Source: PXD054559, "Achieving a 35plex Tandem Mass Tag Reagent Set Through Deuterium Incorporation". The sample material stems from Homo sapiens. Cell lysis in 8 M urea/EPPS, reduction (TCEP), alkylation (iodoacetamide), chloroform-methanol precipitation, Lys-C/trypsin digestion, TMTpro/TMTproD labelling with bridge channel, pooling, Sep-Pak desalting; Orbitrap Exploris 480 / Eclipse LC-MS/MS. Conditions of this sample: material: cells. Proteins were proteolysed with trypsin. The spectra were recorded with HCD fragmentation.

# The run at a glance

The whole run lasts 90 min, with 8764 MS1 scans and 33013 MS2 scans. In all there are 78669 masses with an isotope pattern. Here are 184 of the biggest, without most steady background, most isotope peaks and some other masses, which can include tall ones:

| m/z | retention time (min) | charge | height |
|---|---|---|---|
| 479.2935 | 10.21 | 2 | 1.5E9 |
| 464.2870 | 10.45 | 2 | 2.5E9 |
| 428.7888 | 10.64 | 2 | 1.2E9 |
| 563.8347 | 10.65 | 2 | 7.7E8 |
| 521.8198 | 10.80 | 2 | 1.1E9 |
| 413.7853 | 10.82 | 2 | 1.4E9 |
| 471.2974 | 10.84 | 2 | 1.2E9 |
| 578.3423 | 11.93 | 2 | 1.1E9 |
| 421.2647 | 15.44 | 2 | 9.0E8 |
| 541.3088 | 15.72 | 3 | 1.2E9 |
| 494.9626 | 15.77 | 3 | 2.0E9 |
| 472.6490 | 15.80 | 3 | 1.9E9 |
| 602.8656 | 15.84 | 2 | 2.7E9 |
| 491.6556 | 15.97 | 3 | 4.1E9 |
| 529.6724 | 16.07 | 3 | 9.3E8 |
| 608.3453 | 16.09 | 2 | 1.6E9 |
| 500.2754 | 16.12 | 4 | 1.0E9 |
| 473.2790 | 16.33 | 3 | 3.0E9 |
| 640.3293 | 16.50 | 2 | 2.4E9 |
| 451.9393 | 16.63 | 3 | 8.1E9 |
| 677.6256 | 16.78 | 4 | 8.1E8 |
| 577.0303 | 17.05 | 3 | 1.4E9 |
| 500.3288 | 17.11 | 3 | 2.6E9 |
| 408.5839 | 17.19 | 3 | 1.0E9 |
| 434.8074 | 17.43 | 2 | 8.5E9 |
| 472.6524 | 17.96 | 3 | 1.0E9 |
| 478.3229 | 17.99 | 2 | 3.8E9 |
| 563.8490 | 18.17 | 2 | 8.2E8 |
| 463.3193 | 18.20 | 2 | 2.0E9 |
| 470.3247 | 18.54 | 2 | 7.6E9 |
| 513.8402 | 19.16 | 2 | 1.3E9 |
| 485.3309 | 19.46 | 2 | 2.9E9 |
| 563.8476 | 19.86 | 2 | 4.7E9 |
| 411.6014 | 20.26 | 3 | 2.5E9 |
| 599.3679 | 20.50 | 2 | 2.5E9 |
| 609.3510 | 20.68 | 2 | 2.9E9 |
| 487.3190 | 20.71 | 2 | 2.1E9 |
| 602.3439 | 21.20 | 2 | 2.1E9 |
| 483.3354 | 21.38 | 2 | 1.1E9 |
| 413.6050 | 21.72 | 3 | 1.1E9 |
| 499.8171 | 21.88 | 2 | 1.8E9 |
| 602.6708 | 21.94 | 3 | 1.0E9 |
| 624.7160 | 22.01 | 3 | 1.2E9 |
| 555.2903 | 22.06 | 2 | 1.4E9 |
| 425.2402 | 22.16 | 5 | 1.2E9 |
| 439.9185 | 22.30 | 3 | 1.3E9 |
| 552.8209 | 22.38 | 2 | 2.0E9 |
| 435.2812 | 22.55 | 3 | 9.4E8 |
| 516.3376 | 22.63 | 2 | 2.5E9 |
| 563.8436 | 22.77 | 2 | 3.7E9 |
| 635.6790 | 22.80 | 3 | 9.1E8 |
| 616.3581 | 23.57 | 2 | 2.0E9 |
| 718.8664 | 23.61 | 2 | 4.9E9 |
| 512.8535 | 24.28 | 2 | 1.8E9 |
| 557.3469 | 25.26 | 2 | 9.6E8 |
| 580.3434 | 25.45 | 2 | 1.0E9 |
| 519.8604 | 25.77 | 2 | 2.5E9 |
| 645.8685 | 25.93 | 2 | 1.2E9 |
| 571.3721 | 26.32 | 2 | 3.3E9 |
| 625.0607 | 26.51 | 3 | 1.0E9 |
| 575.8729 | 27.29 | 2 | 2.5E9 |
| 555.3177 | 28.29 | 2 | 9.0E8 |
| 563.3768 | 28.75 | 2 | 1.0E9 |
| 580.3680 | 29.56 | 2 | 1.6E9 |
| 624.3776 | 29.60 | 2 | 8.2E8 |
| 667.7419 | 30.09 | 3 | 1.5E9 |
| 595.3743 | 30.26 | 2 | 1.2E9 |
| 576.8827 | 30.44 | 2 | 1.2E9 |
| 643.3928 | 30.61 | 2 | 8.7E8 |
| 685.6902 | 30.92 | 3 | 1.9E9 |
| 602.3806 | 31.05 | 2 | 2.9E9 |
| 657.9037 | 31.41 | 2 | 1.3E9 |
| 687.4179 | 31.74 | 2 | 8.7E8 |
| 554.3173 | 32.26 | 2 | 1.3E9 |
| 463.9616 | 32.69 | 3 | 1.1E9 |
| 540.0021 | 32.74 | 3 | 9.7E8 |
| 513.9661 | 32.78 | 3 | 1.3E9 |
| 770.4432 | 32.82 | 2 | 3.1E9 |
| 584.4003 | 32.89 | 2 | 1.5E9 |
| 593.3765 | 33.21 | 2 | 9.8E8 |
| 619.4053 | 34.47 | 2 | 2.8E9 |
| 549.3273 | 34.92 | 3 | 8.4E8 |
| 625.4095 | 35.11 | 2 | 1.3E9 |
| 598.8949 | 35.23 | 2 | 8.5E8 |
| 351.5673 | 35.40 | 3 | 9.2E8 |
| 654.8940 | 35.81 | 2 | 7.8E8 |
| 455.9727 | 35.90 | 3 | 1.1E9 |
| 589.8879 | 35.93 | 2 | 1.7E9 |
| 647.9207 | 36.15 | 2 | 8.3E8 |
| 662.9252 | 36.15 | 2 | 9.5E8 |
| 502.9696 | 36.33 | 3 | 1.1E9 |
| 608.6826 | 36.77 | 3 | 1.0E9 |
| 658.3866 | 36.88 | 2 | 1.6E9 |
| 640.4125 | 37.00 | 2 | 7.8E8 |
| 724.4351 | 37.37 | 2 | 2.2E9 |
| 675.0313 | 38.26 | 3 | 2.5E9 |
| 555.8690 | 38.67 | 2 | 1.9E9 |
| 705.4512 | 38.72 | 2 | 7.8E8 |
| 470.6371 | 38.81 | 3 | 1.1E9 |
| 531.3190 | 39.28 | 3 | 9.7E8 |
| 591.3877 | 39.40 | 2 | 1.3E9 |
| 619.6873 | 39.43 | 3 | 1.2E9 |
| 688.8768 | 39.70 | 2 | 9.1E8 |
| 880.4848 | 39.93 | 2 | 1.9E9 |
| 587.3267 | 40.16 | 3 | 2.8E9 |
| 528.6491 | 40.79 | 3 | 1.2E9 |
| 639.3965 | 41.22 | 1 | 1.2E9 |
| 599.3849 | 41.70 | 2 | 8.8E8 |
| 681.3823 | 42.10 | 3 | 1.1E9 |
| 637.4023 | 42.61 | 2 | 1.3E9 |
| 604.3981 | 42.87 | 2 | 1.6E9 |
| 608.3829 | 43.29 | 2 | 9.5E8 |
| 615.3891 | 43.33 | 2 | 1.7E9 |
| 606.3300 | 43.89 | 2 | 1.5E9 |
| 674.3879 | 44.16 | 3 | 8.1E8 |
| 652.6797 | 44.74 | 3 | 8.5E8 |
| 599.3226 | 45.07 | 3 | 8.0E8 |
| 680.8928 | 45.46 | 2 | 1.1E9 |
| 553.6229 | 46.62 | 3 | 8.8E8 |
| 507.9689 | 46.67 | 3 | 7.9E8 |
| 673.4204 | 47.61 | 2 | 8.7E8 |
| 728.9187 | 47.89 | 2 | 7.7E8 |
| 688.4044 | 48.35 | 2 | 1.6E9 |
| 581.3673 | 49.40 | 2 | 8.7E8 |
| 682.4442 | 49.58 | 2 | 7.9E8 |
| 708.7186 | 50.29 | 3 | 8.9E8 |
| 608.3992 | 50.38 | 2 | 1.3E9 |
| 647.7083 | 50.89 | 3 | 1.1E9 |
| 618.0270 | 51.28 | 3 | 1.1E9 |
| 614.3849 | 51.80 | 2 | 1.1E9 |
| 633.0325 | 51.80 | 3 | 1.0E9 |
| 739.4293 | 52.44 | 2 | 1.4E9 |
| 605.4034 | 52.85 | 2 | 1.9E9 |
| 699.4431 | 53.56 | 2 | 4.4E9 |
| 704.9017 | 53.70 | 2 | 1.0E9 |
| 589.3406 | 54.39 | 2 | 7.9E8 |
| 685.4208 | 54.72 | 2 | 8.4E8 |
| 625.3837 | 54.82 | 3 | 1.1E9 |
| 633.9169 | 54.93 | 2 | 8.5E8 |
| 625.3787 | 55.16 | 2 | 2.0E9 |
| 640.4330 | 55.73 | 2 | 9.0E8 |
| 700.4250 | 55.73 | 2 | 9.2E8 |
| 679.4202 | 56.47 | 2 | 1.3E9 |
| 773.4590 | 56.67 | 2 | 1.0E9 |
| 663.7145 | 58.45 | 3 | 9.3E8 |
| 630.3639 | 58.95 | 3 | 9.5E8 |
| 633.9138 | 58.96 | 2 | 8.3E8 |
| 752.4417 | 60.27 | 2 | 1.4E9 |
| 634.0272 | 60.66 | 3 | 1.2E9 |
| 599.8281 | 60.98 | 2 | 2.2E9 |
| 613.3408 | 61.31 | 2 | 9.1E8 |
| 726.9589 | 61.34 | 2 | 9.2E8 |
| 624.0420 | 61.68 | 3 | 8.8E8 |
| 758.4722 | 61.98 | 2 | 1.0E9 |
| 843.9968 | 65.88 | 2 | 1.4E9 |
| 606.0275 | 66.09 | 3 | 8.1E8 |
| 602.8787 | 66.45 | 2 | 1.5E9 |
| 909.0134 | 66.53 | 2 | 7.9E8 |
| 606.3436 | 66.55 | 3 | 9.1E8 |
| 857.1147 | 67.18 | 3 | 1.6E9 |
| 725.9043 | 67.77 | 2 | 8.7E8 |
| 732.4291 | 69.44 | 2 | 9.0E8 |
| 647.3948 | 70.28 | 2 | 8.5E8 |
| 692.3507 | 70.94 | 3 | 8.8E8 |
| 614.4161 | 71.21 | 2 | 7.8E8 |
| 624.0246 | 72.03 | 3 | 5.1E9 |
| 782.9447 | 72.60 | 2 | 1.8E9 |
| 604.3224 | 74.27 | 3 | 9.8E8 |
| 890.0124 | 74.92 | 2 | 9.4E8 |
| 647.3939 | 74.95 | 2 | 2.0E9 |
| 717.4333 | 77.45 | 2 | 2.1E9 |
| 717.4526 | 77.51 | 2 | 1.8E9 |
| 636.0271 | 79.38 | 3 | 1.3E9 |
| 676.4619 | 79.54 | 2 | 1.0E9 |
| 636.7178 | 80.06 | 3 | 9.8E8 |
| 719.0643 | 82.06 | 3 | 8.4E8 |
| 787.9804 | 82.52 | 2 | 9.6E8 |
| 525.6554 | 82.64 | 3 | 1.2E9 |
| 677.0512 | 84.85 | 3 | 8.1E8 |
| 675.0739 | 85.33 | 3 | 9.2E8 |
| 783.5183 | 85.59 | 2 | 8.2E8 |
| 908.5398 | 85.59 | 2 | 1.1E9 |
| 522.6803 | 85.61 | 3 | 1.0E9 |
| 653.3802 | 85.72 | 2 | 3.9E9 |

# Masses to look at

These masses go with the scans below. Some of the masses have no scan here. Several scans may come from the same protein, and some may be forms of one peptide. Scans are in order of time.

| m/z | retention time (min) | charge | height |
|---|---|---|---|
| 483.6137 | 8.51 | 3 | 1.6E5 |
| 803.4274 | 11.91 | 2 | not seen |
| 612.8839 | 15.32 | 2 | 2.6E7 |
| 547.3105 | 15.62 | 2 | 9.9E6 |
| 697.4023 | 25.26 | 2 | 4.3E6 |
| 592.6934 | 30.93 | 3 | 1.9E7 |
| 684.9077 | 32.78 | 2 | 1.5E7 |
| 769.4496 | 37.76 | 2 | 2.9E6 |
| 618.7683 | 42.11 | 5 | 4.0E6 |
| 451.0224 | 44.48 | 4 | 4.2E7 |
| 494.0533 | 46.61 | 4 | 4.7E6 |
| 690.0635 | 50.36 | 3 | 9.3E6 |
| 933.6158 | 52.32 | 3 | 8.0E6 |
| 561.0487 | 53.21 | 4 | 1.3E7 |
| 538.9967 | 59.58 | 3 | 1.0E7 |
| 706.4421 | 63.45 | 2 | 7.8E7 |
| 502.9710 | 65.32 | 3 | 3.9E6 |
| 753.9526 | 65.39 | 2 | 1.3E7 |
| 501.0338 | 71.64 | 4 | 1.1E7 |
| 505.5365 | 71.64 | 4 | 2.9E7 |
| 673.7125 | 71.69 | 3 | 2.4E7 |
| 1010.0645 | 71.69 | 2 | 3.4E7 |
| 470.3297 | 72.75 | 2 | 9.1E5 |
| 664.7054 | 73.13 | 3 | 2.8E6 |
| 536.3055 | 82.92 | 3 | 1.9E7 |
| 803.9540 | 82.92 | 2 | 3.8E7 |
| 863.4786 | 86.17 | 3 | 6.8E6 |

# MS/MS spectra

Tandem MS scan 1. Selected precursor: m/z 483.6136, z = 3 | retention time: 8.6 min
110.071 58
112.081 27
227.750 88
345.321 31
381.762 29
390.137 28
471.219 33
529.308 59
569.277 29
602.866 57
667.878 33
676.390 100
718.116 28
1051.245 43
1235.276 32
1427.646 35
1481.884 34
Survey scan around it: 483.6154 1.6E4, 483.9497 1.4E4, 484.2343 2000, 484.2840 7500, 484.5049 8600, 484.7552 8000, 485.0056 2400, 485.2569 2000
Identified fragments: none
Proposed peptides: no reliable match

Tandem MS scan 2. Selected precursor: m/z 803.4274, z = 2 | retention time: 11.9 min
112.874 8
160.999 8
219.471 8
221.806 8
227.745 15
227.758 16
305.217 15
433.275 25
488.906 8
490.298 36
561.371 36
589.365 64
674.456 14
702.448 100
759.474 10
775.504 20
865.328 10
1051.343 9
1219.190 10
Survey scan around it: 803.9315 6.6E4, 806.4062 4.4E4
Identified fragments: none
Proposed peptides: unassigned

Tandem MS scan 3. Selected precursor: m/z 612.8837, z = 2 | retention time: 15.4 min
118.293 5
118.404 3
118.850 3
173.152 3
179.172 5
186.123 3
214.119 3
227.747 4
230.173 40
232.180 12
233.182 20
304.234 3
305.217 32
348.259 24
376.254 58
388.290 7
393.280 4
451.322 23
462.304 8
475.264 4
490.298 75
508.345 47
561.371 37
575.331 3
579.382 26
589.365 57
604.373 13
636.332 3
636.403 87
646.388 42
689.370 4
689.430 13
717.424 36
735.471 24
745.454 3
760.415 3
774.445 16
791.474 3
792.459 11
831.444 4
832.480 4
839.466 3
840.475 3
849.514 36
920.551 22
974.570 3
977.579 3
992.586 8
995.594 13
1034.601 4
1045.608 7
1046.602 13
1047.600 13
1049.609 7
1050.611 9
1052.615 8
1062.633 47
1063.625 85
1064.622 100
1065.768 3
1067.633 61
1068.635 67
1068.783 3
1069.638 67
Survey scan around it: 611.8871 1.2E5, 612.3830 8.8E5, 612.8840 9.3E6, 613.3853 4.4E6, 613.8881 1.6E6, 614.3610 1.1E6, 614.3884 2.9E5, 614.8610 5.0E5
Identified fragments:
y1 +K[+304.2071]: 451.322
y2 +G: 508.345
y3 +A: 579.382
y4 +G: 636.403
y5 +V: 735.471
y6 +N: 849.514
b1 +[+304.2071]-A: 376.254
b2 +N: 490.298
b3 +V: 589.365
b4 +G: 646.388
b5 +A: 717.424
b6 +G: 774.445
a1: 348.259
a2: 462.304
a3: 561.371
a5: 689.430
precursor-NH3 2+: 604.373
internal-NV-CO: 186.123
internal-NV: 214.119
intact tag: 305.217
Proposed peptides:
* [+304.2071]-ANVGAGK[+304.2071] (0.99)
Protein: Small ribosomal subunit protein eS24 (RPS24, P62847)

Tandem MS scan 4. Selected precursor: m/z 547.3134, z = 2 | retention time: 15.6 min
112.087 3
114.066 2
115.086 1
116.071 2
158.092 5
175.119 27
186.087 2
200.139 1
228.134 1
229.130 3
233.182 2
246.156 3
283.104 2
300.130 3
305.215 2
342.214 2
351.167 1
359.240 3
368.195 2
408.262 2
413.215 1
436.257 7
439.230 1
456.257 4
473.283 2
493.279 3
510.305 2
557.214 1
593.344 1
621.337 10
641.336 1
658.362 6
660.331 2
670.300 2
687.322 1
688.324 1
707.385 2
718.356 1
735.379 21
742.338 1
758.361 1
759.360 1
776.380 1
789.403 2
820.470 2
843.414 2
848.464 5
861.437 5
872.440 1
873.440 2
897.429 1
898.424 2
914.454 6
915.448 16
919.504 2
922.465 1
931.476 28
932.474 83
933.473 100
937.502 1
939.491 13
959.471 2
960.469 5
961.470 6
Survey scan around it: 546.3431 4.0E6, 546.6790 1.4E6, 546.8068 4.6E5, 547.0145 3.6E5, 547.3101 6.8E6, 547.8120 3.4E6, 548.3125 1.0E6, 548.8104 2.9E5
Identified fragments:
y1 +R: 175.119
y2 +A: 246.156
y3 +L: 359.240
y4 +N: 473.283
y6 +GQ: 658.362
b1 +[+304.2071]-M: 436.257
b2 +G: 493.279
b3 +Q: 621.337
b4 +N: 735.379
b5 +L: 848.464
b6 +A: 919.504
y1-NH3: 158.092
y2-NH3: 229.130
y3-NH3: 342.214
y4-NH3: 456.257
y6-NH3: 641.336
b4-NH3: 718.356
a1: 408.262
a3: 593.344
a4: 707.385
a5: 820.470
internal-GQN: 300.130
internal-GQNL: 413.215
imm. R-NH3: 112.087
intact tag: 305.215
Proposed peptides:
* [+304.2071]-MGQNLAR (0.90)
Protein: Integrin beta-4 (ITGB4, P16144)

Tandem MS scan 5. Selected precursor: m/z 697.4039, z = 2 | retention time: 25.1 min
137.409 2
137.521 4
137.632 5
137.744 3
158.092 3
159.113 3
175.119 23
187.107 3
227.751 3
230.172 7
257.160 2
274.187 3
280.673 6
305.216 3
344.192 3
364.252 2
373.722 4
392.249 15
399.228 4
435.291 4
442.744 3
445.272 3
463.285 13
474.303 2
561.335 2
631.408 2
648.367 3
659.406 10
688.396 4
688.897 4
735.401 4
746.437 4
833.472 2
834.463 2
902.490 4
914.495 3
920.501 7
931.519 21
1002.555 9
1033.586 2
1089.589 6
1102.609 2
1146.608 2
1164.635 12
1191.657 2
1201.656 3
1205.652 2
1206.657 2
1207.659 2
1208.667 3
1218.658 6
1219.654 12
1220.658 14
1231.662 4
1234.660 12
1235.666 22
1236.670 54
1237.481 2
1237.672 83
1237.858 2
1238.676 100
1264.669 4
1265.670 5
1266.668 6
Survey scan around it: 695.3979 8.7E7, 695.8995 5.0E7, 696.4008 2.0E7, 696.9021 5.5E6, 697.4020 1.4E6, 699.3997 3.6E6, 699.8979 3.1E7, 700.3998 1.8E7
Identified fragments:
y1 +R: 175.119
y2 +V: 274.187
y4 +LS: 474.303
y5 +S: 561.335
y6 +S: 648.367
y7 +S: 735.401
y8 +V: 834.463
y9 +P: 931.519
y10 +A: 1002.555
b1 +[+304.2071]-S: 392.249
b2 +A: 463.285
b4 +PV: 659.406
b5 +S: 746.437
b6 +S: 833.472
b7 +S: 920.501
b8 +L: 1033.586
y1-NH3: 158.092
y2-NH3: 257.160
y3-NH3: 344.192
y9-NH3: 914.495
b2-H2O: 445.272
b7-H2O: 902.490
b9-H2O: 1102.609
a1: 364.252
a2: 435.291
a4: 631.408
precursor-H2O 2+: 688.396
intact tag: 305.216
precursor-H2O 2+ iso1: 688.897
Proposed peptides:
* [+304.2071]-SAPVSSSLSVR (0.99)
Protein: Neurofilament light polypeptide (NEFL, P07196)

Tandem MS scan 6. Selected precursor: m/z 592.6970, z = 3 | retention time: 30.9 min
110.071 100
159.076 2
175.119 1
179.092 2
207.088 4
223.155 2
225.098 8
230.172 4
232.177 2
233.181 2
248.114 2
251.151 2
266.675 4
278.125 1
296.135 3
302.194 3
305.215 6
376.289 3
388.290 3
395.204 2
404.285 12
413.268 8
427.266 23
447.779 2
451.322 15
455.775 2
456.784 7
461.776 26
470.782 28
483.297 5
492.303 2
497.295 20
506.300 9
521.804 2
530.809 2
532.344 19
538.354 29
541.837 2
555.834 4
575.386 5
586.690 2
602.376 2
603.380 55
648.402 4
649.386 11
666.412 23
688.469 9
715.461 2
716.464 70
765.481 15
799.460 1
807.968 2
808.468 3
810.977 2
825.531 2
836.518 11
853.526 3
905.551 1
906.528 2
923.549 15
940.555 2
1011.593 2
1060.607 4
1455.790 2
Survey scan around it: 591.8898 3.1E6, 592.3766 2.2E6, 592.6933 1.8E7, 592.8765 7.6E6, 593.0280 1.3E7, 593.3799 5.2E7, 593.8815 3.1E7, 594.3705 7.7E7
Identified fragments:
y1 +K[+304.2071]: 451.322
y2 +S: 538.354
y3 +Q: 666.412
y4 +V: 765.481
y5 +A: 836.518
y6 +S: 923.549
y7 +H: 1060.607
y7 2+: 530.809
b1 +[+304.2071]-V: 404.285
b2 +Q: 532.344
b3 +A: 603.380
b4 +L: 716.464
b5 +H: 853.526
b5 2+: 427.266
b6 +S: 940.555
b6 2+: 470.782
b7 +A: 1011.593
b7 2+: 506.300
b8 2+ +V: 555.834
y3-H2O: 648.402
y3-NH3: 649.386
y6-NH3: 906.528
y7-H2O 2+: 521.804
b6-H2O 2+: 461.776
b7-H2O 2+: 497.295
a1: 376.289
a3: 575.386
a4: 688.469
a5: 825.531
precursor-H2O 3+: 586.690
internal-SA: 159.076
internal-HS-H2O: 207.088
internal-LH-CO: 223.155
internal-HS: 225.098
internal-LH: 251.151
internal-HSA-H2O: 278.125
internal-HSA: 296.135
internal-HSAV: 395.204
imm. H: 110.071
intact tag: 305.215
Proposed peptides:
* [+304.2071]-VQALHSAVQSK[+304.2071] (0.90)
Protein: Calpain-7 (CAPN7, Q9Y6W3)

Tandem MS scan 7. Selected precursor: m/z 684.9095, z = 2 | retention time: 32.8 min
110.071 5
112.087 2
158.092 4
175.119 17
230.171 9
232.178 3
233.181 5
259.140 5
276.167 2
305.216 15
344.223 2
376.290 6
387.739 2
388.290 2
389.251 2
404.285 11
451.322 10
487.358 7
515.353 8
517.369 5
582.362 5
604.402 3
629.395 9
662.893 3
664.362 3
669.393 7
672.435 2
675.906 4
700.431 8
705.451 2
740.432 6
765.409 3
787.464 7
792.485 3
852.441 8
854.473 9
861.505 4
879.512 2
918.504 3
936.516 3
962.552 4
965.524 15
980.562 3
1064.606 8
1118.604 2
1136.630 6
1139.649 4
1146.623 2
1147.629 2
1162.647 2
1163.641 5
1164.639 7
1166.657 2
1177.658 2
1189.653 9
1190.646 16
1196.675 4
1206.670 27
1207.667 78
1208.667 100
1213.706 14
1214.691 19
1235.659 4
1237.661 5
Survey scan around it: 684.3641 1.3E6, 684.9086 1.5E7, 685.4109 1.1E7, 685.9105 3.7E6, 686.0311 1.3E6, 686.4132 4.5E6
Identified fragments:
y1 +R: 175.119
y2 +T: 276.167
y3 +L: 389.251
y6 +SST: 664.362
y7 +T: 765.409
y8 +S: 852.441
y9 +L: 965.524
b1 +[+304.2071]-V: 404.285
b2 +L: 517.369
b3 +S: 604.402
b4 +T: 705.451
b5 +S: 792.485
b6 +S: 879.512
b7 +T: 980.562
y1-NH3: 158.092
y2-NH3: 259.140
b6-H2O: 861.505
b7-H2O: 962.552
a1: 376.290
precursor-H2O 2+: 675.906
imm. R-NH3: 112.087
intact tag: 305.216
Proposed peptides:
* [+304.2071]-VLSTSSTLTR (0.90)
Protein: Integrin beta-4 (ITGB4, P16144)

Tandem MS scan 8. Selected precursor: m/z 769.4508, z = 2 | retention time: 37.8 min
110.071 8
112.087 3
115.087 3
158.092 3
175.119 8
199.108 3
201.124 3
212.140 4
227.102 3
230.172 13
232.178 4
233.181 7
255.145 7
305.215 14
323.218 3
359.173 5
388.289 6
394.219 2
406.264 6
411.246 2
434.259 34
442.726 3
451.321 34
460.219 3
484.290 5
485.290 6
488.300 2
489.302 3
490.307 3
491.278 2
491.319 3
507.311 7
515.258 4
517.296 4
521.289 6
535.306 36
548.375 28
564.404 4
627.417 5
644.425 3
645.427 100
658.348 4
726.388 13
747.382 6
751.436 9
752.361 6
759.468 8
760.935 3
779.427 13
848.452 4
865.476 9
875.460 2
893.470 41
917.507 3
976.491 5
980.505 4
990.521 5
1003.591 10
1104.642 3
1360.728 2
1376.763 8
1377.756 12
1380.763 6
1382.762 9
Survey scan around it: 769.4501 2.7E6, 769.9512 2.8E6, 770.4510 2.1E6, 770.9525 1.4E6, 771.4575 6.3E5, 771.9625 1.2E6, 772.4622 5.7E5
Identified fragments:
y1 +K[+304.2071]: 451.321
y2 +P: 548.375
y3 +P: 645.427
y4 +N: 759.468
y6 +PF: 1003.591
y7 +T: 1104.642
b1 +[+304.2071]-E: 434.259
b2 +T: 535.306
b4 +PF: 779.427
b5 +N: 893.470
b6 +P: 990.521
y3-H2O: 627.417
b2-H2O: 517.296
b5-H2O: 875.460
a1: 406.264
a2: 507.311
a4: 751.436
a5: 865.476
precursor-NH3 2+: 760.935
internal-TP: 199.108
internal-PFN: 359.173
internal-TPFN: 460.219
intact tag: 305.215
Proposed peptides:
* [+304.2071]-ETPFNPPK[+304.2071] (0.99)
Protein: Poly(A)-specific ribonuclease PARN (PARN, O95453)

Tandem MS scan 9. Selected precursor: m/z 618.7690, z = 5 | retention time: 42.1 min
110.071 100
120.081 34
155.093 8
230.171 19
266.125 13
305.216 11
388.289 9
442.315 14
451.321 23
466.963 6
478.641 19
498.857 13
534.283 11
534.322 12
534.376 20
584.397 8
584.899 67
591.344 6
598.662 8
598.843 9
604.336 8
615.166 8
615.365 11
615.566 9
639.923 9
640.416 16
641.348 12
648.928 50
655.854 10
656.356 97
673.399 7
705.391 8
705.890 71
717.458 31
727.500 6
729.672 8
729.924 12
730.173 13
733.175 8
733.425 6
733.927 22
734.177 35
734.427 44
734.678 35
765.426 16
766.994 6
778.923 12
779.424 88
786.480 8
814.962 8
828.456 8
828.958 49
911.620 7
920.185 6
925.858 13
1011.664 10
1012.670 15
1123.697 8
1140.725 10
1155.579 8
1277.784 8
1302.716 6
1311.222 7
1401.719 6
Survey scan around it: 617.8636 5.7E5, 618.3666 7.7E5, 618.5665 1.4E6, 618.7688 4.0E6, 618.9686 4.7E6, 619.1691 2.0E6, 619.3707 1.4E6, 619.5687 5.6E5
Identified fragments:
y1 +K[+304.2071]: 451.321
y2 2+ +K[+304.2071]: 442.315
y3 2+ +I: 498.857
y4 2+ +A: 534.376
y5 2+ +T: 584.899
y6 2+ +Q: 648.928
y7 2+ +H: 717.458
y7 3+: 478.641
y8 2+ +V: 766.994
b2 +[+304.2071]-ND: 534.283
b4 2+ +TK[+304.2071]: 534.322
b5 2+ +E: 598.843
b6 2+ +D: 656.356
b7 2+ +V: 705.890
b8 2+ +F: 779.424
b9 2+ +V: 828.958
b10 3+ +H: 598.662
b11 3+ +Q: 641.348
y6-H2O 2+: 639.923
y6-NH3 2+: 640.416
precursor-H2O 5+: 615.166
precursor-NH3 5+: 615.365
internal-HQ: 266.125
imm. H: 110.071
imm. F: 120.081
intact tag: 305.216
precursor-NH3 5+ iso1: 615.566
Proposed peptides:
* [+304.2071]-NDTK[+304.2071]EDVFVHQTAIK[+304.2071]K[+304.2071] (0.99)
Protein: Y-box-binding protein 1 (YBX1, P67809) (or a close relative)

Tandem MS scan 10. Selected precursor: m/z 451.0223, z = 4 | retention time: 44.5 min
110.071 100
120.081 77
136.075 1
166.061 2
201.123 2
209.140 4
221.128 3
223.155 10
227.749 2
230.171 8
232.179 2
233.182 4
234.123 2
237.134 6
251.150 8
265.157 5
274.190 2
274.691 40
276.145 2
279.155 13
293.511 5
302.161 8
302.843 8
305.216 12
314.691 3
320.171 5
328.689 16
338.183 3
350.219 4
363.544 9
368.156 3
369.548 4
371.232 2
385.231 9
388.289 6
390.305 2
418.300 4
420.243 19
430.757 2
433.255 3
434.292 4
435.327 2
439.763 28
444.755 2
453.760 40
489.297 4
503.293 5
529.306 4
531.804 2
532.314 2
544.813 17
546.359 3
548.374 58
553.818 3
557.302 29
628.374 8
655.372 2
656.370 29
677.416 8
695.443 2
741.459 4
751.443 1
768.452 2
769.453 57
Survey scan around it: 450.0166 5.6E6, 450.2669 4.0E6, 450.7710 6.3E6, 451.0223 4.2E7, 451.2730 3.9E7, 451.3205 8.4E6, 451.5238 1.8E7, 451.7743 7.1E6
Identified fragments:
y2 +PK[+304.2071]: 548.374
y2 2+: 274.691
y3 +F: 695.443
b1 +[+304.2071]-D: 420.243
b2 +H: 557.302
b2 2+: 279.155
b3 +V: 656.370
b3 2+: 328.689
b4 +L: 769.453
b4 2+: 385.231
b5 2+ +H: 453.760
b5 3+: 302.843
b6 2+ +V: 503.293
b7 2+ +T: 553.818
b7 3+: 369.548
y1-NH3: 434.292
b4-H2O: 751.443
b5-H2O 2+: 444.755
b7-H2O 2+: 544.813
a2: 529.306
a3: 628.374
a4: 741.459
internal-VT: 201.123
internal-HV-CO: 209.140
internal-LH-CO: 223.155
internal-HV: 237.134
internal-LH: 251.150
internal-HVT-H2O: 320.171
internal-HVT: 338.183
internal-HVL: 350.219
imm. H: 110.071
imm. F: 120.081
intact tag: 305.216
Proposed peptides:
* [+304.2071]-DHVLHVTFPK[+304.2071] (0.99)
Protein: Poly(A)-specific ribonuclease PARN (PARN, O95453)

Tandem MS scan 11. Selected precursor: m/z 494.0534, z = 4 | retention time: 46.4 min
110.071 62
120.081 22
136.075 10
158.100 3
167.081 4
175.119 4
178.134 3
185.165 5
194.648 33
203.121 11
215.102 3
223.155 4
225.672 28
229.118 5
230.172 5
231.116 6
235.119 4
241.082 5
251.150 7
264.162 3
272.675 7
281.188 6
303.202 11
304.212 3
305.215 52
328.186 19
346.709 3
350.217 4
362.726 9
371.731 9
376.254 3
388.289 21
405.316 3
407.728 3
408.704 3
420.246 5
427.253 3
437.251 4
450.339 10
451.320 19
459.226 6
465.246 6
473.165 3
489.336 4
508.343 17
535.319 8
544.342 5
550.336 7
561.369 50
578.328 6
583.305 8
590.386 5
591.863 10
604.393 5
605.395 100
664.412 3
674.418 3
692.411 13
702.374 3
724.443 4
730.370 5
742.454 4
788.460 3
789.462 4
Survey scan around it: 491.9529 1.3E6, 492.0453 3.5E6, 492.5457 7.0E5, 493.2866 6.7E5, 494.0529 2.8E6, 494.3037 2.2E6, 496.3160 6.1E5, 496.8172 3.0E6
Identified fragments:
y1 +K[+304.2071]: 451.320
y2 +G: 508.343
y3 +P: 605.395
y3 2+: 303.202
y4 +H: 742.454
y4 2+: 371.731
y7 2+ +DVL: 535.319
y8 2+ +I: 591.863
b2 +K[+304.2071]Q: 561.369
b2 2+: 281.188
b3 +M: 692.411
b3 2+: 346.709
y4-H2O: 724.443
b2-NH3: 544.342
b2-NH3 2+: 272.675
a1: 405.316
a3: 664.412
internal-MV-CO: 203.121
internal-DV: 215.102
internal-LH-CO: 223.155
internal-ID: 229.118
internal-MV: 231.116
internal-HP: 235.119
internal-LH: 251.150
internal-VID: 328.186
internal-VLH: 350.217
internal-VIDV: 427.253
internal-MVID: 459.226
internal-DVLH: 465.246
imm. H: 110.071
intact tag: 305.215
Proposed peptides:
* K[+304.2071]QMVIDVLHPGK[+304.2071] (0.95)
Protein: Small ribosomal subunit protein eS24 (RPS24, P62847)

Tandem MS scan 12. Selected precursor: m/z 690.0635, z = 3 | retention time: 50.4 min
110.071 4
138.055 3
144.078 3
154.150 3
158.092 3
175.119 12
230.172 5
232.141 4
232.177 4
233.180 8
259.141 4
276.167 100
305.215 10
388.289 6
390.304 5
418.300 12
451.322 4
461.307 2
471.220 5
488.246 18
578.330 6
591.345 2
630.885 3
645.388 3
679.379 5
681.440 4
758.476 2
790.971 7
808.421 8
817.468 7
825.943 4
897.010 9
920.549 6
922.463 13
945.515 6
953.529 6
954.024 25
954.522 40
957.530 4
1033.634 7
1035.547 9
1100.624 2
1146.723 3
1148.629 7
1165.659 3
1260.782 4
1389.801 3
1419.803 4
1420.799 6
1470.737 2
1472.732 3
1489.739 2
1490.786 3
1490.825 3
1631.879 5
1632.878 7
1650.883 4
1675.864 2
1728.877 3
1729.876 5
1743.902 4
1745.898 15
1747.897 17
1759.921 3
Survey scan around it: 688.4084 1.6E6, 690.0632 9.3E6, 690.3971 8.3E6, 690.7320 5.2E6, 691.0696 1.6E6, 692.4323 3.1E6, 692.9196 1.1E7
Identified fragments:
y1 +R: 175.119
y2 +T: 276.167
y4 +PD: 488.246
y5 +K[+304.2071]: 920.549
y6 +L: 1033.634
y7 +L: 1146.723
y8 2+ +N: 630.885
y9 +E: 1389.801
y11 +C[+57.0215]T: 1650.883
y11 2+: 825.943
b1 +[+304.2071]-L: 418.300
b2 +C[+57.0215]: 578.330
b3 +T: 679.379
b4 +E: 808.421
b5 +N: 922.463
b6 +L: 1035.547
b7 +L: 1148.629
b8 2+ +K[+304.2071]: 790.971
b10 2+ +PD: 897.010
y1-NH3: 158.092
y2-NH3: 259.141
y4-NH3: 471.220
y11-H2O: 1632.878
a1: 390.304
internal-K[+304.2071]PD: 645.388
internal-LK[+304.2071]PD: 758.476
intact tag: 305.215
Proposed peptides:
* [+304.2071]-LC[+57.0215]TENLLK[+304.2071]PDTR (0.99)
Protein: Integrin beta-4 (ITGB4, P16144)

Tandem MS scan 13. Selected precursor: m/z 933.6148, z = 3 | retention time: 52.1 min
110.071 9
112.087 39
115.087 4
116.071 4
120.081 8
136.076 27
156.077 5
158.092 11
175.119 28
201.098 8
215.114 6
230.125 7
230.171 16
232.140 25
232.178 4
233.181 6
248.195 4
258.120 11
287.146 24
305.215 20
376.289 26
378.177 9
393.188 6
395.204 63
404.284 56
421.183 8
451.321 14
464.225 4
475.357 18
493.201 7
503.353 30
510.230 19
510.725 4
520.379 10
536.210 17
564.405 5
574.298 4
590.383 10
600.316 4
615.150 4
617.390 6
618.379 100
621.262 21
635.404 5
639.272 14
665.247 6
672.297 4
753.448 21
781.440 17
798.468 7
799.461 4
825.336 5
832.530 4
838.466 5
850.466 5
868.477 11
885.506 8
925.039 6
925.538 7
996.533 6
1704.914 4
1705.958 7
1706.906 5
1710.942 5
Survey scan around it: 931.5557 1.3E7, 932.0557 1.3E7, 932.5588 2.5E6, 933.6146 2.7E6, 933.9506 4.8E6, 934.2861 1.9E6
Identified fragments: none
Proposed peptides: no confident match

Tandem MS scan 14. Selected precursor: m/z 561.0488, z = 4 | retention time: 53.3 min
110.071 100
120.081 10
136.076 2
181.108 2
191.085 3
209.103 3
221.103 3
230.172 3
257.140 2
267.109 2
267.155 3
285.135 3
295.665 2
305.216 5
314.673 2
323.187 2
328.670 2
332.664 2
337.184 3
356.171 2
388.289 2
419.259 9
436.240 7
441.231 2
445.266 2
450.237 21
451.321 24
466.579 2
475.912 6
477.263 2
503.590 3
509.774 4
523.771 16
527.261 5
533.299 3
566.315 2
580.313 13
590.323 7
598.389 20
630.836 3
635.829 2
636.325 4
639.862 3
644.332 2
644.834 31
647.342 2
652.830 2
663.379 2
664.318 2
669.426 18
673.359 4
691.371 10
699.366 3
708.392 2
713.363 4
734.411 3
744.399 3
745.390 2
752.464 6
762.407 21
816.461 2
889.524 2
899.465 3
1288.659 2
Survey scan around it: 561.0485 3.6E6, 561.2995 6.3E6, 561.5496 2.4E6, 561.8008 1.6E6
Identified fragments:
y1 +K[+304.2071]: 451.321
y2 +F: 598.389
y3 +A: 669.426
y4 +M[+15.9949]: 816.461
y5 2+ +H: 477.263
b1 +[+304.2071]-N: 419.259
b2 +N: 533.299
b3 +G: 590.323
b4 +T: 691.371
b5 +A: 762.407
b6 +H: 899.465
b6 2+: 450.237
b7 2+ +F: 523.771
b8 2+ +L: 580.313
b9 +E: 1288.659
b9 2+: 644.834
b10 2+ +H: 713.363
b10 3+: 475.912
y4-CH4SO: 752.464
y5-CH4SO: 889.524
y5-CH4SO 2+: 445.266
b4-H2O: 673.359
b5-H2O: 744.399
b6-H2O 2+: 441.231
b9-H2O 2+: 635.829
b9-NH3 2+: 636.325
a4: 663.379
a5: 734.411
internal-AH-CO: 181.108
internal-AH: 209.103
internal-HF-CO: 257.140
internal-EH: 267.109
internal-HF: 285.135
internal-AHF: 356.171
internal-HFLE: 527.261
imm. H: 110.071
imm. F: 120.081
intact tag: 305.216
Proposed peptides:
* [+304.2071]-NNGTAHFLEHM[+15.9949]AFK[+304.2071] (0.99)
Protein: Mitochondrial-processing peptidase subunit beta (PMPCB, O75439)

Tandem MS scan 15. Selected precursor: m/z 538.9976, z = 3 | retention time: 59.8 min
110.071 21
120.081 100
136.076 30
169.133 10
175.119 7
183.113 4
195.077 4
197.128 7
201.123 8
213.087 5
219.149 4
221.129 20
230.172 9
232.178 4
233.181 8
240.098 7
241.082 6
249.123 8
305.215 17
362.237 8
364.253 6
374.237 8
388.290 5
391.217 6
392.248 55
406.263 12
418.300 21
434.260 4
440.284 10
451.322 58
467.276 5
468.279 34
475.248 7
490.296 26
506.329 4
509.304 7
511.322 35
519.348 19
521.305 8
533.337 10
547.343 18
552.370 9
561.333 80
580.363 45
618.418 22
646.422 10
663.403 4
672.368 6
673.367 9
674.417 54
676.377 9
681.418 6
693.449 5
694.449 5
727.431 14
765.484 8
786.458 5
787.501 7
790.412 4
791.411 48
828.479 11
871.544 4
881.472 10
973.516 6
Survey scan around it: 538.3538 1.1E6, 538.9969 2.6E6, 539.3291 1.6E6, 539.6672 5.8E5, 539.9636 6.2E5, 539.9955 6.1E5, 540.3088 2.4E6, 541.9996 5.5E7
Identified fragments:
y1 +K[+304.2071]: 451.322
y2 +E: 580.363
y3 +F: 727.431
y4 +T: 828.479
b1 +[+304.2071]-G: 362.237
b2 +Q: 490.296
b3 +A: 561.333
b4 +L: 674.417
b5 +I: 787.501
a3: 533.337
a4: 646.422
internal-TF-CO: 221.129
internal-TF: 249.123
imm. F: 120.081
intact tag: 305.215
Proposed peptides:
* [+304.2071]-GQALITFEK[+304.2071] (0.99)
Protein: N-myc-interactor (NMI, Q13287)

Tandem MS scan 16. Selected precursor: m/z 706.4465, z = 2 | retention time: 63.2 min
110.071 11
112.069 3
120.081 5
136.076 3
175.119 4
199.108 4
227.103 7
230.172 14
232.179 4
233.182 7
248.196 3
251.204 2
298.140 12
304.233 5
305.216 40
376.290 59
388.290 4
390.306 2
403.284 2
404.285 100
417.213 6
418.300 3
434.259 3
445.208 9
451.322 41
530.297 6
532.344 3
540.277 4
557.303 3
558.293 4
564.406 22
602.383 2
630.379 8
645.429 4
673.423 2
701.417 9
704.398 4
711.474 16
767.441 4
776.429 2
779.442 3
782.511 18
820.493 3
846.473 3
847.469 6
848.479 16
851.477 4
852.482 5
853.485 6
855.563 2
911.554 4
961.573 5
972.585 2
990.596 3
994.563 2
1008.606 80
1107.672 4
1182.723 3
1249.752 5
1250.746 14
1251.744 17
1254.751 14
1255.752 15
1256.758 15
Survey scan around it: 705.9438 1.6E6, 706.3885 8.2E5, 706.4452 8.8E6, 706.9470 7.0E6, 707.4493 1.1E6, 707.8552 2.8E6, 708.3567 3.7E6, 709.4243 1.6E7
Identified fragments:
y1 +K[+304.2071]: 451.322
y2 +L: 564.406
y3 +F: 711.474
y4 +A: 782.511
y5 +E: 911.554
y6 +P: 1008.606
b1 +[+304.2071]-V: 404.285
b3 +PE: 630.379
b4 +A: 701.417
b5 +F: 848.479
b6 +L: 961.573
y6-H2O: 990.596
a1: 376.290
a3: 602.383
a4: 673.423
a5: 820.493
internal-PE-CO: 199.108
internal-PE: 227.103
internal-PEA: 298.140
internal-PEAF: 445.208
internal-PEAFL: 558.293
imm. F: 120.081
intact tag: 305.216
Proposed peptides:
* [+304.2071]-VPEAFLK[+304.2071] (0.99)
Protein: NAD(P)H oxidoreductase RTN4IP1, mitochondrial (RTN4IP1, Q8WWV3)

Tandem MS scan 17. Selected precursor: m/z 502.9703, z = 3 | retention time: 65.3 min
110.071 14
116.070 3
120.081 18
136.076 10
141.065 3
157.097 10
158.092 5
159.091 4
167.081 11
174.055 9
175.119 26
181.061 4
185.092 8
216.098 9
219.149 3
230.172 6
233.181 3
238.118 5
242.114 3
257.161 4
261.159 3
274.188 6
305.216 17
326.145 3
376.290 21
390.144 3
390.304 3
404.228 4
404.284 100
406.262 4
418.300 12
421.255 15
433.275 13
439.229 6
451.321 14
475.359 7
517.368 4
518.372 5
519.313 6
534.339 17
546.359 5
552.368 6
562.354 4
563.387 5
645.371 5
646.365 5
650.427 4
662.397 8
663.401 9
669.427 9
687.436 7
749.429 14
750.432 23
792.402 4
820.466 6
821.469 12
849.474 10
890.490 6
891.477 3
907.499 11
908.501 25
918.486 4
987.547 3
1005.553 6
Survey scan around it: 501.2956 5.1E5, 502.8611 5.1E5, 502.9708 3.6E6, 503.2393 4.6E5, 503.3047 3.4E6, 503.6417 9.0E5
Identified fragments:
y1 +R: 175.119
y2 +V: 274.188
y3 +F: 421.255
y4 +L: 534.339
y5 +Q: 662.397
y6 +S: 749.429
y7 +A: 820.466
y8 +S: 907.499
b1 +[+304.2071]-V: 404.284
b4 +VPS: 687.436
y1-NH3: 158.092
y2-NH3: 257.161
y3-NH3: 404.228
y5-NH3: 645.371
b4-H2O: 669.427
a1: 376.290
a2: 475.359
internal-PS-CO: 157.097
internal-PS-H2O: 167.081
internal-PS: 185.092
internal-SQ: 216.098
internal-LF: 261.159
imm. F: 120.081
intact tag: 305.216
Proposed peptides:
* [+304.2071]-VVPSASQLFVR (0.99)
Protein: SH3KBP1-binding protein 1 (SHKBP1, Q8TBC3)

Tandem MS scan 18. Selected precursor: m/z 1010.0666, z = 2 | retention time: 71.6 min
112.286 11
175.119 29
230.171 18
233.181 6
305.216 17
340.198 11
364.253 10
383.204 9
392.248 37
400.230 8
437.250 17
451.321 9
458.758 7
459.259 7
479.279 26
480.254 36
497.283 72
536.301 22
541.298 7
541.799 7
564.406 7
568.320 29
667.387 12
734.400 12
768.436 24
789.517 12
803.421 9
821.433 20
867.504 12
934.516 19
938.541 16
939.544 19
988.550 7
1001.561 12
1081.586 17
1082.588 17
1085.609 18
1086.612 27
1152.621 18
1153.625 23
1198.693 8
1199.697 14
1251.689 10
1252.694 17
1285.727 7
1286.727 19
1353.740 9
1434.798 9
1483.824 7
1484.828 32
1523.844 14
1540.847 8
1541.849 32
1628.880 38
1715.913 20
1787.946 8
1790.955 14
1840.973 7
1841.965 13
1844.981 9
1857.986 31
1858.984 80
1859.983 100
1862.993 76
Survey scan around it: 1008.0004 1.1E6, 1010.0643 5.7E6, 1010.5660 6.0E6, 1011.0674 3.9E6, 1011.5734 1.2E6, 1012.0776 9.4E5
Identified fragments:
y1 +R: 175.119
y4 +PGA: 400.230
y5 +P: 497.283
y6 +A: 568.320
y7 +V: 667.387
y8 +T: 768.436
y9 +V: 867.504
y10 +A: 938.541
y11 +F: 1085.609
y12 +L: 1198.693
y13 +S: 1285.727
y15 +PT: 1483.824
y16 +G: 1540.847
b1 +[+304.2071]-S: 392.248
b2 +S: 479.279
b3 +G: 536.301
b5 +PT: 734.400
b6 +S: 821.433
b7 +L: 934.516
b8 +F: 1081.586
b9 +A: 1152.621
b10 +V: 1251.689
y4-NH3: 383.204
y5-NH3: 480.254
b6-H2O: 803.421
a1: 364.253
intact tag: 305.216
b8 iso1: 1082.588
b9 iso1: 1153.625
Proposed peptides:
* [+304.2071]-SSGPTSLFAVTVAPPGAR (0.99)
Protein: Heterogeneous nuclear ribonucleoprotein U (HNRNPU, Q00839)

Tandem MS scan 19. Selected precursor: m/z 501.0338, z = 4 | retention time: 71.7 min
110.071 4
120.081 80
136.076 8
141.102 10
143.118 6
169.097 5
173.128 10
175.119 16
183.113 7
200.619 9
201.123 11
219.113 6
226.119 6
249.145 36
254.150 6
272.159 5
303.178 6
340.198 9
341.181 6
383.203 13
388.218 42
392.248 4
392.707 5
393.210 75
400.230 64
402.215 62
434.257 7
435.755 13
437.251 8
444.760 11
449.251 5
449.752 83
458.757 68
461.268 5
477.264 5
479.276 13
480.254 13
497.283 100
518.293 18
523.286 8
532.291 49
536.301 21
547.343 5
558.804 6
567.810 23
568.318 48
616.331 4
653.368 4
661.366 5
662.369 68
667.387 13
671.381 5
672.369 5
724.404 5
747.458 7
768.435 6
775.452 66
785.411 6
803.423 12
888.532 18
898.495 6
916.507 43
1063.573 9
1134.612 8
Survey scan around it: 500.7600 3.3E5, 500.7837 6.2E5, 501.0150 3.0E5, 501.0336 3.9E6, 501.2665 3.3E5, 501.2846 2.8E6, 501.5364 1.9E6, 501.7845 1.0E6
Relative to scan 18, the neutral mass is about 18.01 Da lighter. Shared peaks include that scan's b2, b3, y1, y4, y5, y6, y7 and y8. Moved by the same mass: that scan's b6 to 803.423, b7 to 916.507, b8 to 1063.573, b9 to 1134.612.
Identified fragments:
y1 +R: 175.119
y3 +GA: 303.178
y4 +P: 400.230
y4 2+: 200.619
y5 +P: 497.283
y5 2+: 249.145
y6 +A: 568.318
y7 +V: 667.387
y8 +T: 768.435
y9 2+ +V: 434.257
b1 +[+304.2071]-S: 392.248
b2 +S: 479.276
b3 +G: 536.301
b6 +PT[-18.0106]S: 803.423
b7 +L: 916.507
b8 +F: 1063.573
b9 +A: 1134.612
y4-NH3: 383.203
y5-NH3: 480.254
y15-H2O 2+: 724.404
b2-H2O: 461.268
b3-H2O: 518.293
b6-H2O: 785.411
b7-H2O: 898.495
internal-AP-CO: 141.102
internal-AP: 169.097
internal-SL-CO: 173.128
internal-SL-H2O: 183.113
internal-SL: 201.123
internal-FA: 219.113
internal-PGA: 226.119
internal-AVT-H2O: 254.150
internal-AVT: 272.159
imm. F: 120.081
Proposed peptides:
* [+304.2071]-SSGPT[-18.0106]SLFAVTVAPPGAR (0.55)
* [+304.2071]-SSGPTS[-18.0106]LFAVTVAPPGAR (0.30)
Protein: Heterogeneous nuclear ribonucleoprotein U (HNRNPU, Q00839)

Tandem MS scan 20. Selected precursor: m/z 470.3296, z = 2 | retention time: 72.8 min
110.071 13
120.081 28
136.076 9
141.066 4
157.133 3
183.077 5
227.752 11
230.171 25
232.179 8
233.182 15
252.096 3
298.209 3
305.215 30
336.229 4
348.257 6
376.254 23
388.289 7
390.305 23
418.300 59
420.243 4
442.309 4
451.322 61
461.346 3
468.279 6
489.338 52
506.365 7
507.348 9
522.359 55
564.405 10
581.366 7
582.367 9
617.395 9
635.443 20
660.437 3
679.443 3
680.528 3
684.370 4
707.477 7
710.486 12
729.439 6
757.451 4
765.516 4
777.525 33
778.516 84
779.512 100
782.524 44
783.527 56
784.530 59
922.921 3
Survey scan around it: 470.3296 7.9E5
Identified fragments: none
Proposed peptides: no confident match

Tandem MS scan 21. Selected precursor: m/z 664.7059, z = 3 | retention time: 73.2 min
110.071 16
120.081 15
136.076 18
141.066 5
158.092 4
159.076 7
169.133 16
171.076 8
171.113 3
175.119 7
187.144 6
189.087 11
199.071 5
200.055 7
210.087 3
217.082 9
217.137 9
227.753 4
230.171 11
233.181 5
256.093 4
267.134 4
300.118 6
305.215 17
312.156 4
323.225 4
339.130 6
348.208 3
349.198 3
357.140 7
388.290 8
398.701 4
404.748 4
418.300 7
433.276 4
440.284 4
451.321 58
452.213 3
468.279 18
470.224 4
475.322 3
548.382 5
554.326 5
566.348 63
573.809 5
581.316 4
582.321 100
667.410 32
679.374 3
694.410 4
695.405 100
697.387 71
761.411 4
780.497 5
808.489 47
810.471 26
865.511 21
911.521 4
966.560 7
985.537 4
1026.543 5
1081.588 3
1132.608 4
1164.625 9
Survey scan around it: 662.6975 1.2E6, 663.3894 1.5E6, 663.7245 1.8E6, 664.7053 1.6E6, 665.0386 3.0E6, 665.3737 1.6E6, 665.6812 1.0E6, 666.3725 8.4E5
Identified fragments:
y1 +K[+304.2071]: 451.321
y2 +D: 566.348
y3 +M: 697.387
y3 2+: 349.198
y4 +I: 810.471
y5 +T: 911.521
y6 +N[+0.9840]: 1026.543
b1 +[+304.2071]-Y: 468.279
b2 +N: 582.321
b3 +I: 695.405
b4 +L: 808.489
b5 +G: 865.511
b6 +T: 966.560
b7 +N[+0.9840]: 1081.588
y3-H2O: 679.374
b8-H2O: 1164.625
a1: 440.284
a2: 554.326
a3: 667.410
a4: 780.497
internal-GT-H2O: 141.066
internal-GT: 159.076
internal-LG: 171.113
internal-TN[+0.9840]-CO: 189.087
internal-TN[+0.9840]-H2O: 199.071
internal-TN[+0.9840]: 217.082
imm. Y: 136.076
intact tag: 305.215
Proposed peptides:
* [+304.2071]-YNILGTN[+0.9840]TIMDK[+304.2071] (0.99)
Protein: Heterogeneous nuclear ribonucleoprotein U (HNRNPU, Q00839)

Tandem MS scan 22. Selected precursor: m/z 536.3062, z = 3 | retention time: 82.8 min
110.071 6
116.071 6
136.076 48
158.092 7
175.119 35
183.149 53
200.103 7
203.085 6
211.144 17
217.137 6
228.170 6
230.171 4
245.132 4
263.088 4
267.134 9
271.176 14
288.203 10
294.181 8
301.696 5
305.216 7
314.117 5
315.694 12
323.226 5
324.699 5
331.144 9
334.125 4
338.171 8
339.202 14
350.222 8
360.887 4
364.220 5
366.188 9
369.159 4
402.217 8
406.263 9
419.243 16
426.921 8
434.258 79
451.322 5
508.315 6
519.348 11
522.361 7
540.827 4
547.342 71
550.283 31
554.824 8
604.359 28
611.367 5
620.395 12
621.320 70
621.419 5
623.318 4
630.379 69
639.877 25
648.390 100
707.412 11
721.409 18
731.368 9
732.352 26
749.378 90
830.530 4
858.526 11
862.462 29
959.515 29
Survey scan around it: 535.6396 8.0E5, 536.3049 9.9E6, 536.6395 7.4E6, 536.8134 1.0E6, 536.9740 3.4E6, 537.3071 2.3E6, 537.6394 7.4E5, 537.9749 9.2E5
Identified fragments:
y1 +R: 175.119
y2 +L: 288.203
y3 +M: 419.243
y4 +M: 550.283
y5 +A: 621.320
y6 +Q: 749.378
y7 +L: 862.462
y8 +P: 959.515
b1 +[+304.2071]-E: 434.258
b2 +L: 547.342
b3 +T: 648.390
b5 +PL: 858.526
y1-NH3: 158.092
y2-NH3: 271.176
y3-NH3: 402.217
y4-NH3 2+: 267.134
y6-NH3: 732.352
b3-H2O: 630.379
a1: 406.263
a2: 519.348
a3: 620.395
a5: 830.530
internal-PL-CO: 183.149
internal-QA: 200.103
internal-AM: 203.085
internal-PL: 211.144
internal-ML-CO: 217.137
internal-ML: 245.132
internal-MM: 263.088
internal-QAM: 331.144
internal-AMM: 334.125
internal-PLQ: 339.202
intact tag: 305.216
Proposed peptides:
* [+304.2071]-ELTPLQAMMLR (0.99)
Protein: WW domain-binding protein 11 (WBP11, Q9Y2W2)

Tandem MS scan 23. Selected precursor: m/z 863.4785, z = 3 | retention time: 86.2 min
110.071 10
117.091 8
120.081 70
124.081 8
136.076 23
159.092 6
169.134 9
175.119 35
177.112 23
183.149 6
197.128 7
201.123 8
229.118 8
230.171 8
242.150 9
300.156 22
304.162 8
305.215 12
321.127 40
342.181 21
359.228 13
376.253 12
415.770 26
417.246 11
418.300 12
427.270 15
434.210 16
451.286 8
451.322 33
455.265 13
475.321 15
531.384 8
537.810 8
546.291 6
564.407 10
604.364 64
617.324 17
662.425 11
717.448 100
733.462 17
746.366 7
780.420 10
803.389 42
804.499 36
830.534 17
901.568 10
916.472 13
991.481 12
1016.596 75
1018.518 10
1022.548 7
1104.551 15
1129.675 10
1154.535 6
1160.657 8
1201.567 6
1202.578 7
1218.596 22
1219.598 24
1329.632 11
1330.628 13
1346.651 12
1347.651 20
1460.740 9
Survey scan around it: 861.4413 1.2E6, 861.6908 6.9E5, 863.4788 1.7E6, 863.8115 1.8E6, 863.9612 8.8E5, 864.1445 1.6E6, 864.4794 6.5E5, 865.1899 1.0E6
Identified fragments:
y1 +R: 175.119
y2 +E: 304.162
y3 +I: 417.246
y4 +E: 546.291
y5 +A: 617.324
y6 +E: 746.366
y7 +G: 803.389
y8 +L: 916.472
y10 +ST: 1104.551
y11 +N: 1218.596
y12 +Q: 1346.651
b1 +[+304.2071]-A: 376.253
b2 +V: 475.321
b3 +E: 604.364
b4 +I: 717.448
b5 +L: 830.534
b6 +A: 901.568
b7 +D: 1016.596
b8 +I: 1129.675
y11-NH3: 1201.567
y12-NH3: 1329.632
internal-VE-CO: 201.123
internal-VE: 229.118
internal-IQ: 242.150
internal-LAD: 300.156
intact tag: 305.215
y11-NH3 iso1: 1202.578
y11 iso1: 1219.598
y12-NH3 iso1: 1330.628
Proposed peptides:
* [+304.2071]-AVEILADIIQNSTLGEAEIER (0.99)
Protein: Mitochondrial-processing peptidase subunit beta (PMPCB, O75439)

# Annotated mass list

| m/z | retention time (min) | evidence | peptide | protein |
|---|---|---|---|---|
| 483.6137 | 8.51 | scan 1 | not assigned | - |
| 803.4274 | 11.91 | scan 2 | not assigned | - |
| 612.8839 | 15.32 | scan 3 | [+304.2071]-ANVGAGK[+304.2071] | RPS24 |
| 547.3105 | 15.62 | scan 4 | [+304.2071]-MGQNLAR | ITGB4 |
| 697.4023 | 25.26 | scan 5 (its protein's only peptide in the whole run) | [+304.2071]-SAPVSSSLSVR | NEFL (rests on one peptide) |
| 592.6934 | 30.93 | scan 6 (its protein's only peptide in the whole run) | [+304.2071]-VQALHSAVQSK[+304.2071] | CAPN7 (rests on one peptide) |
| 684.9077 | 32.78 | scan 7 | [+304.2071]-VLSTSSTLTR | ITGB4 |
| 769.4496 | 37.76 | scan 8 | [+304.2071]-ETPFNPPK[+304.2071] | PARN |
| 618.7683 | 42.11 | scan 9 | [+304.2071]-NDTK[+304.2071]EDVFVHQTAIK[+304.2071]K[+304.2071] | YBX1 (or a close relative) |
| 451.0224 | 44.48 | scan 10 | [+304.2071]-DHVLHVTFPK[+304.2071] | PARN |
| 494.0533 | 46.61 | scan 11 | K[+304.2071]QMVIDVLHPGK[+304.2071] | RPS24 |
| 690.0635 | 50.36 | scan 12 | [+304.2071]-LC[+57.0215]TENLLK[+304.2071]PDTR | ITGB4 |
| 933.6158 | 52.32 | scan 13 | not assigned | - |
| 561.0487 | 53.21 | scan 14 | [+304.2071]-NNGTAHFLEHM[+15.9949]AFK[+304.2071] | PMPCB |
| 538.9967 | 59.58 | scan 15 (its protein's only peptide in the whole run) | [+304.2071]-GQALITFEK[+304.2071] | NMI (rests on one peptide) |
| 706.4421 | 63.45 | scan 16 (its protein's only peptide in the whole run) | [+304.2071]-VPEAFLK[+304.2071] | RTN4IP1 (rests on one peptide) |
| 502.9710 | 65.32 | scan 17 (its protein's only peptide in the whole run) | [+304.2071]-VVPSASQLFVR | SHKBP1 (rests on one peptide) |
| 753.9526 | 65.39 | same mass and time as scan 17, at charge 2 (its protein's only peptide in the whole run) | [+304.2071]-VVPSASQLFVR | SHKBP1 (rests on one peptide) |
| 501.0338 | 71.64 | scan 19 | [+304.2071]-SSGPT[-18.0106]SLFAVTVAPPGAR (site uncertain) | HNRNPU |
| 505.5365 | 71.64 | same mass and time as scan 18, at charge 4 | [+304.2071]-SSGPTSLFAVTVAPPGAR | HNRNPU |
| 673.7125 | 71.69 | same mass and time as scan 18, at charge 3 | [+304.2071]-SSGPTSLFAVTVAPPGAR | HNRNPU |
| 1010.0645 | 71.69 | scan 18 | [+304.2071]-SSGPTSLFAVTVAPPGAR | HNRNPU |
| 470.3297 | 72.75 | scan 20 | not assigned | - |
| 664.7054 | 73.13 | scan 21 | [+304.2071]-YNILGTN[+0.9840]TIMDK[+304.2071] | HNRNPU |
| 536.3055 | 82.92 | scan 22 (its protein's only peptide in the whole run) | [+304.2071]-ELTPLQAMMLR | WBP11 (rests on one peptide) |
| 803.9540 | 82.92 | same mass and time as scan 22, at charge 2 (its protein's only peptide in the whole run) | [+304.2071]-ELTPLQAMMLR | WBP11 (rests on one peptide) |
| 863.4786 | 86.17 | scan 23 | [+304.2071]-AVEILADIIQNSTLGEAEIER | PMPCB |

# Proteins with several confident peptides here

- Scans 3 and 11: 2 peptides of Small ribosomal subunit protein eS24 (RPS24, P62847). These scans cover residues 21-32 and 123-129 of its 133 residues.
- Scans 4, 7 and 12: 3 peptides of Integrin beta-4 (ITGB4, P16144). These scans cover residues 152-158, 827-838 and 1481-1490 of its 1822 residues.
- Scans 8 and 10: 2 peptides of Poly(A)-specific ribonuclease PARN (PARN, O95453). These scans cover residues 352-359 and 445-454 of its 639 residues.
- Scans 14 and 23: 2 peptides of Mitochondrial-processing peptidase subunit beta (PMPCB, O75439). These scans cover residues 96-109 and 153-173 of its 489 residues.
- Scans 18, 19 and 21: 2 peptides of Heterogeneous nuclear ribonucleoprotein U (HNRNPU, Q00839). These scans cover residues 187-204 and 525-536 of its 825 residues.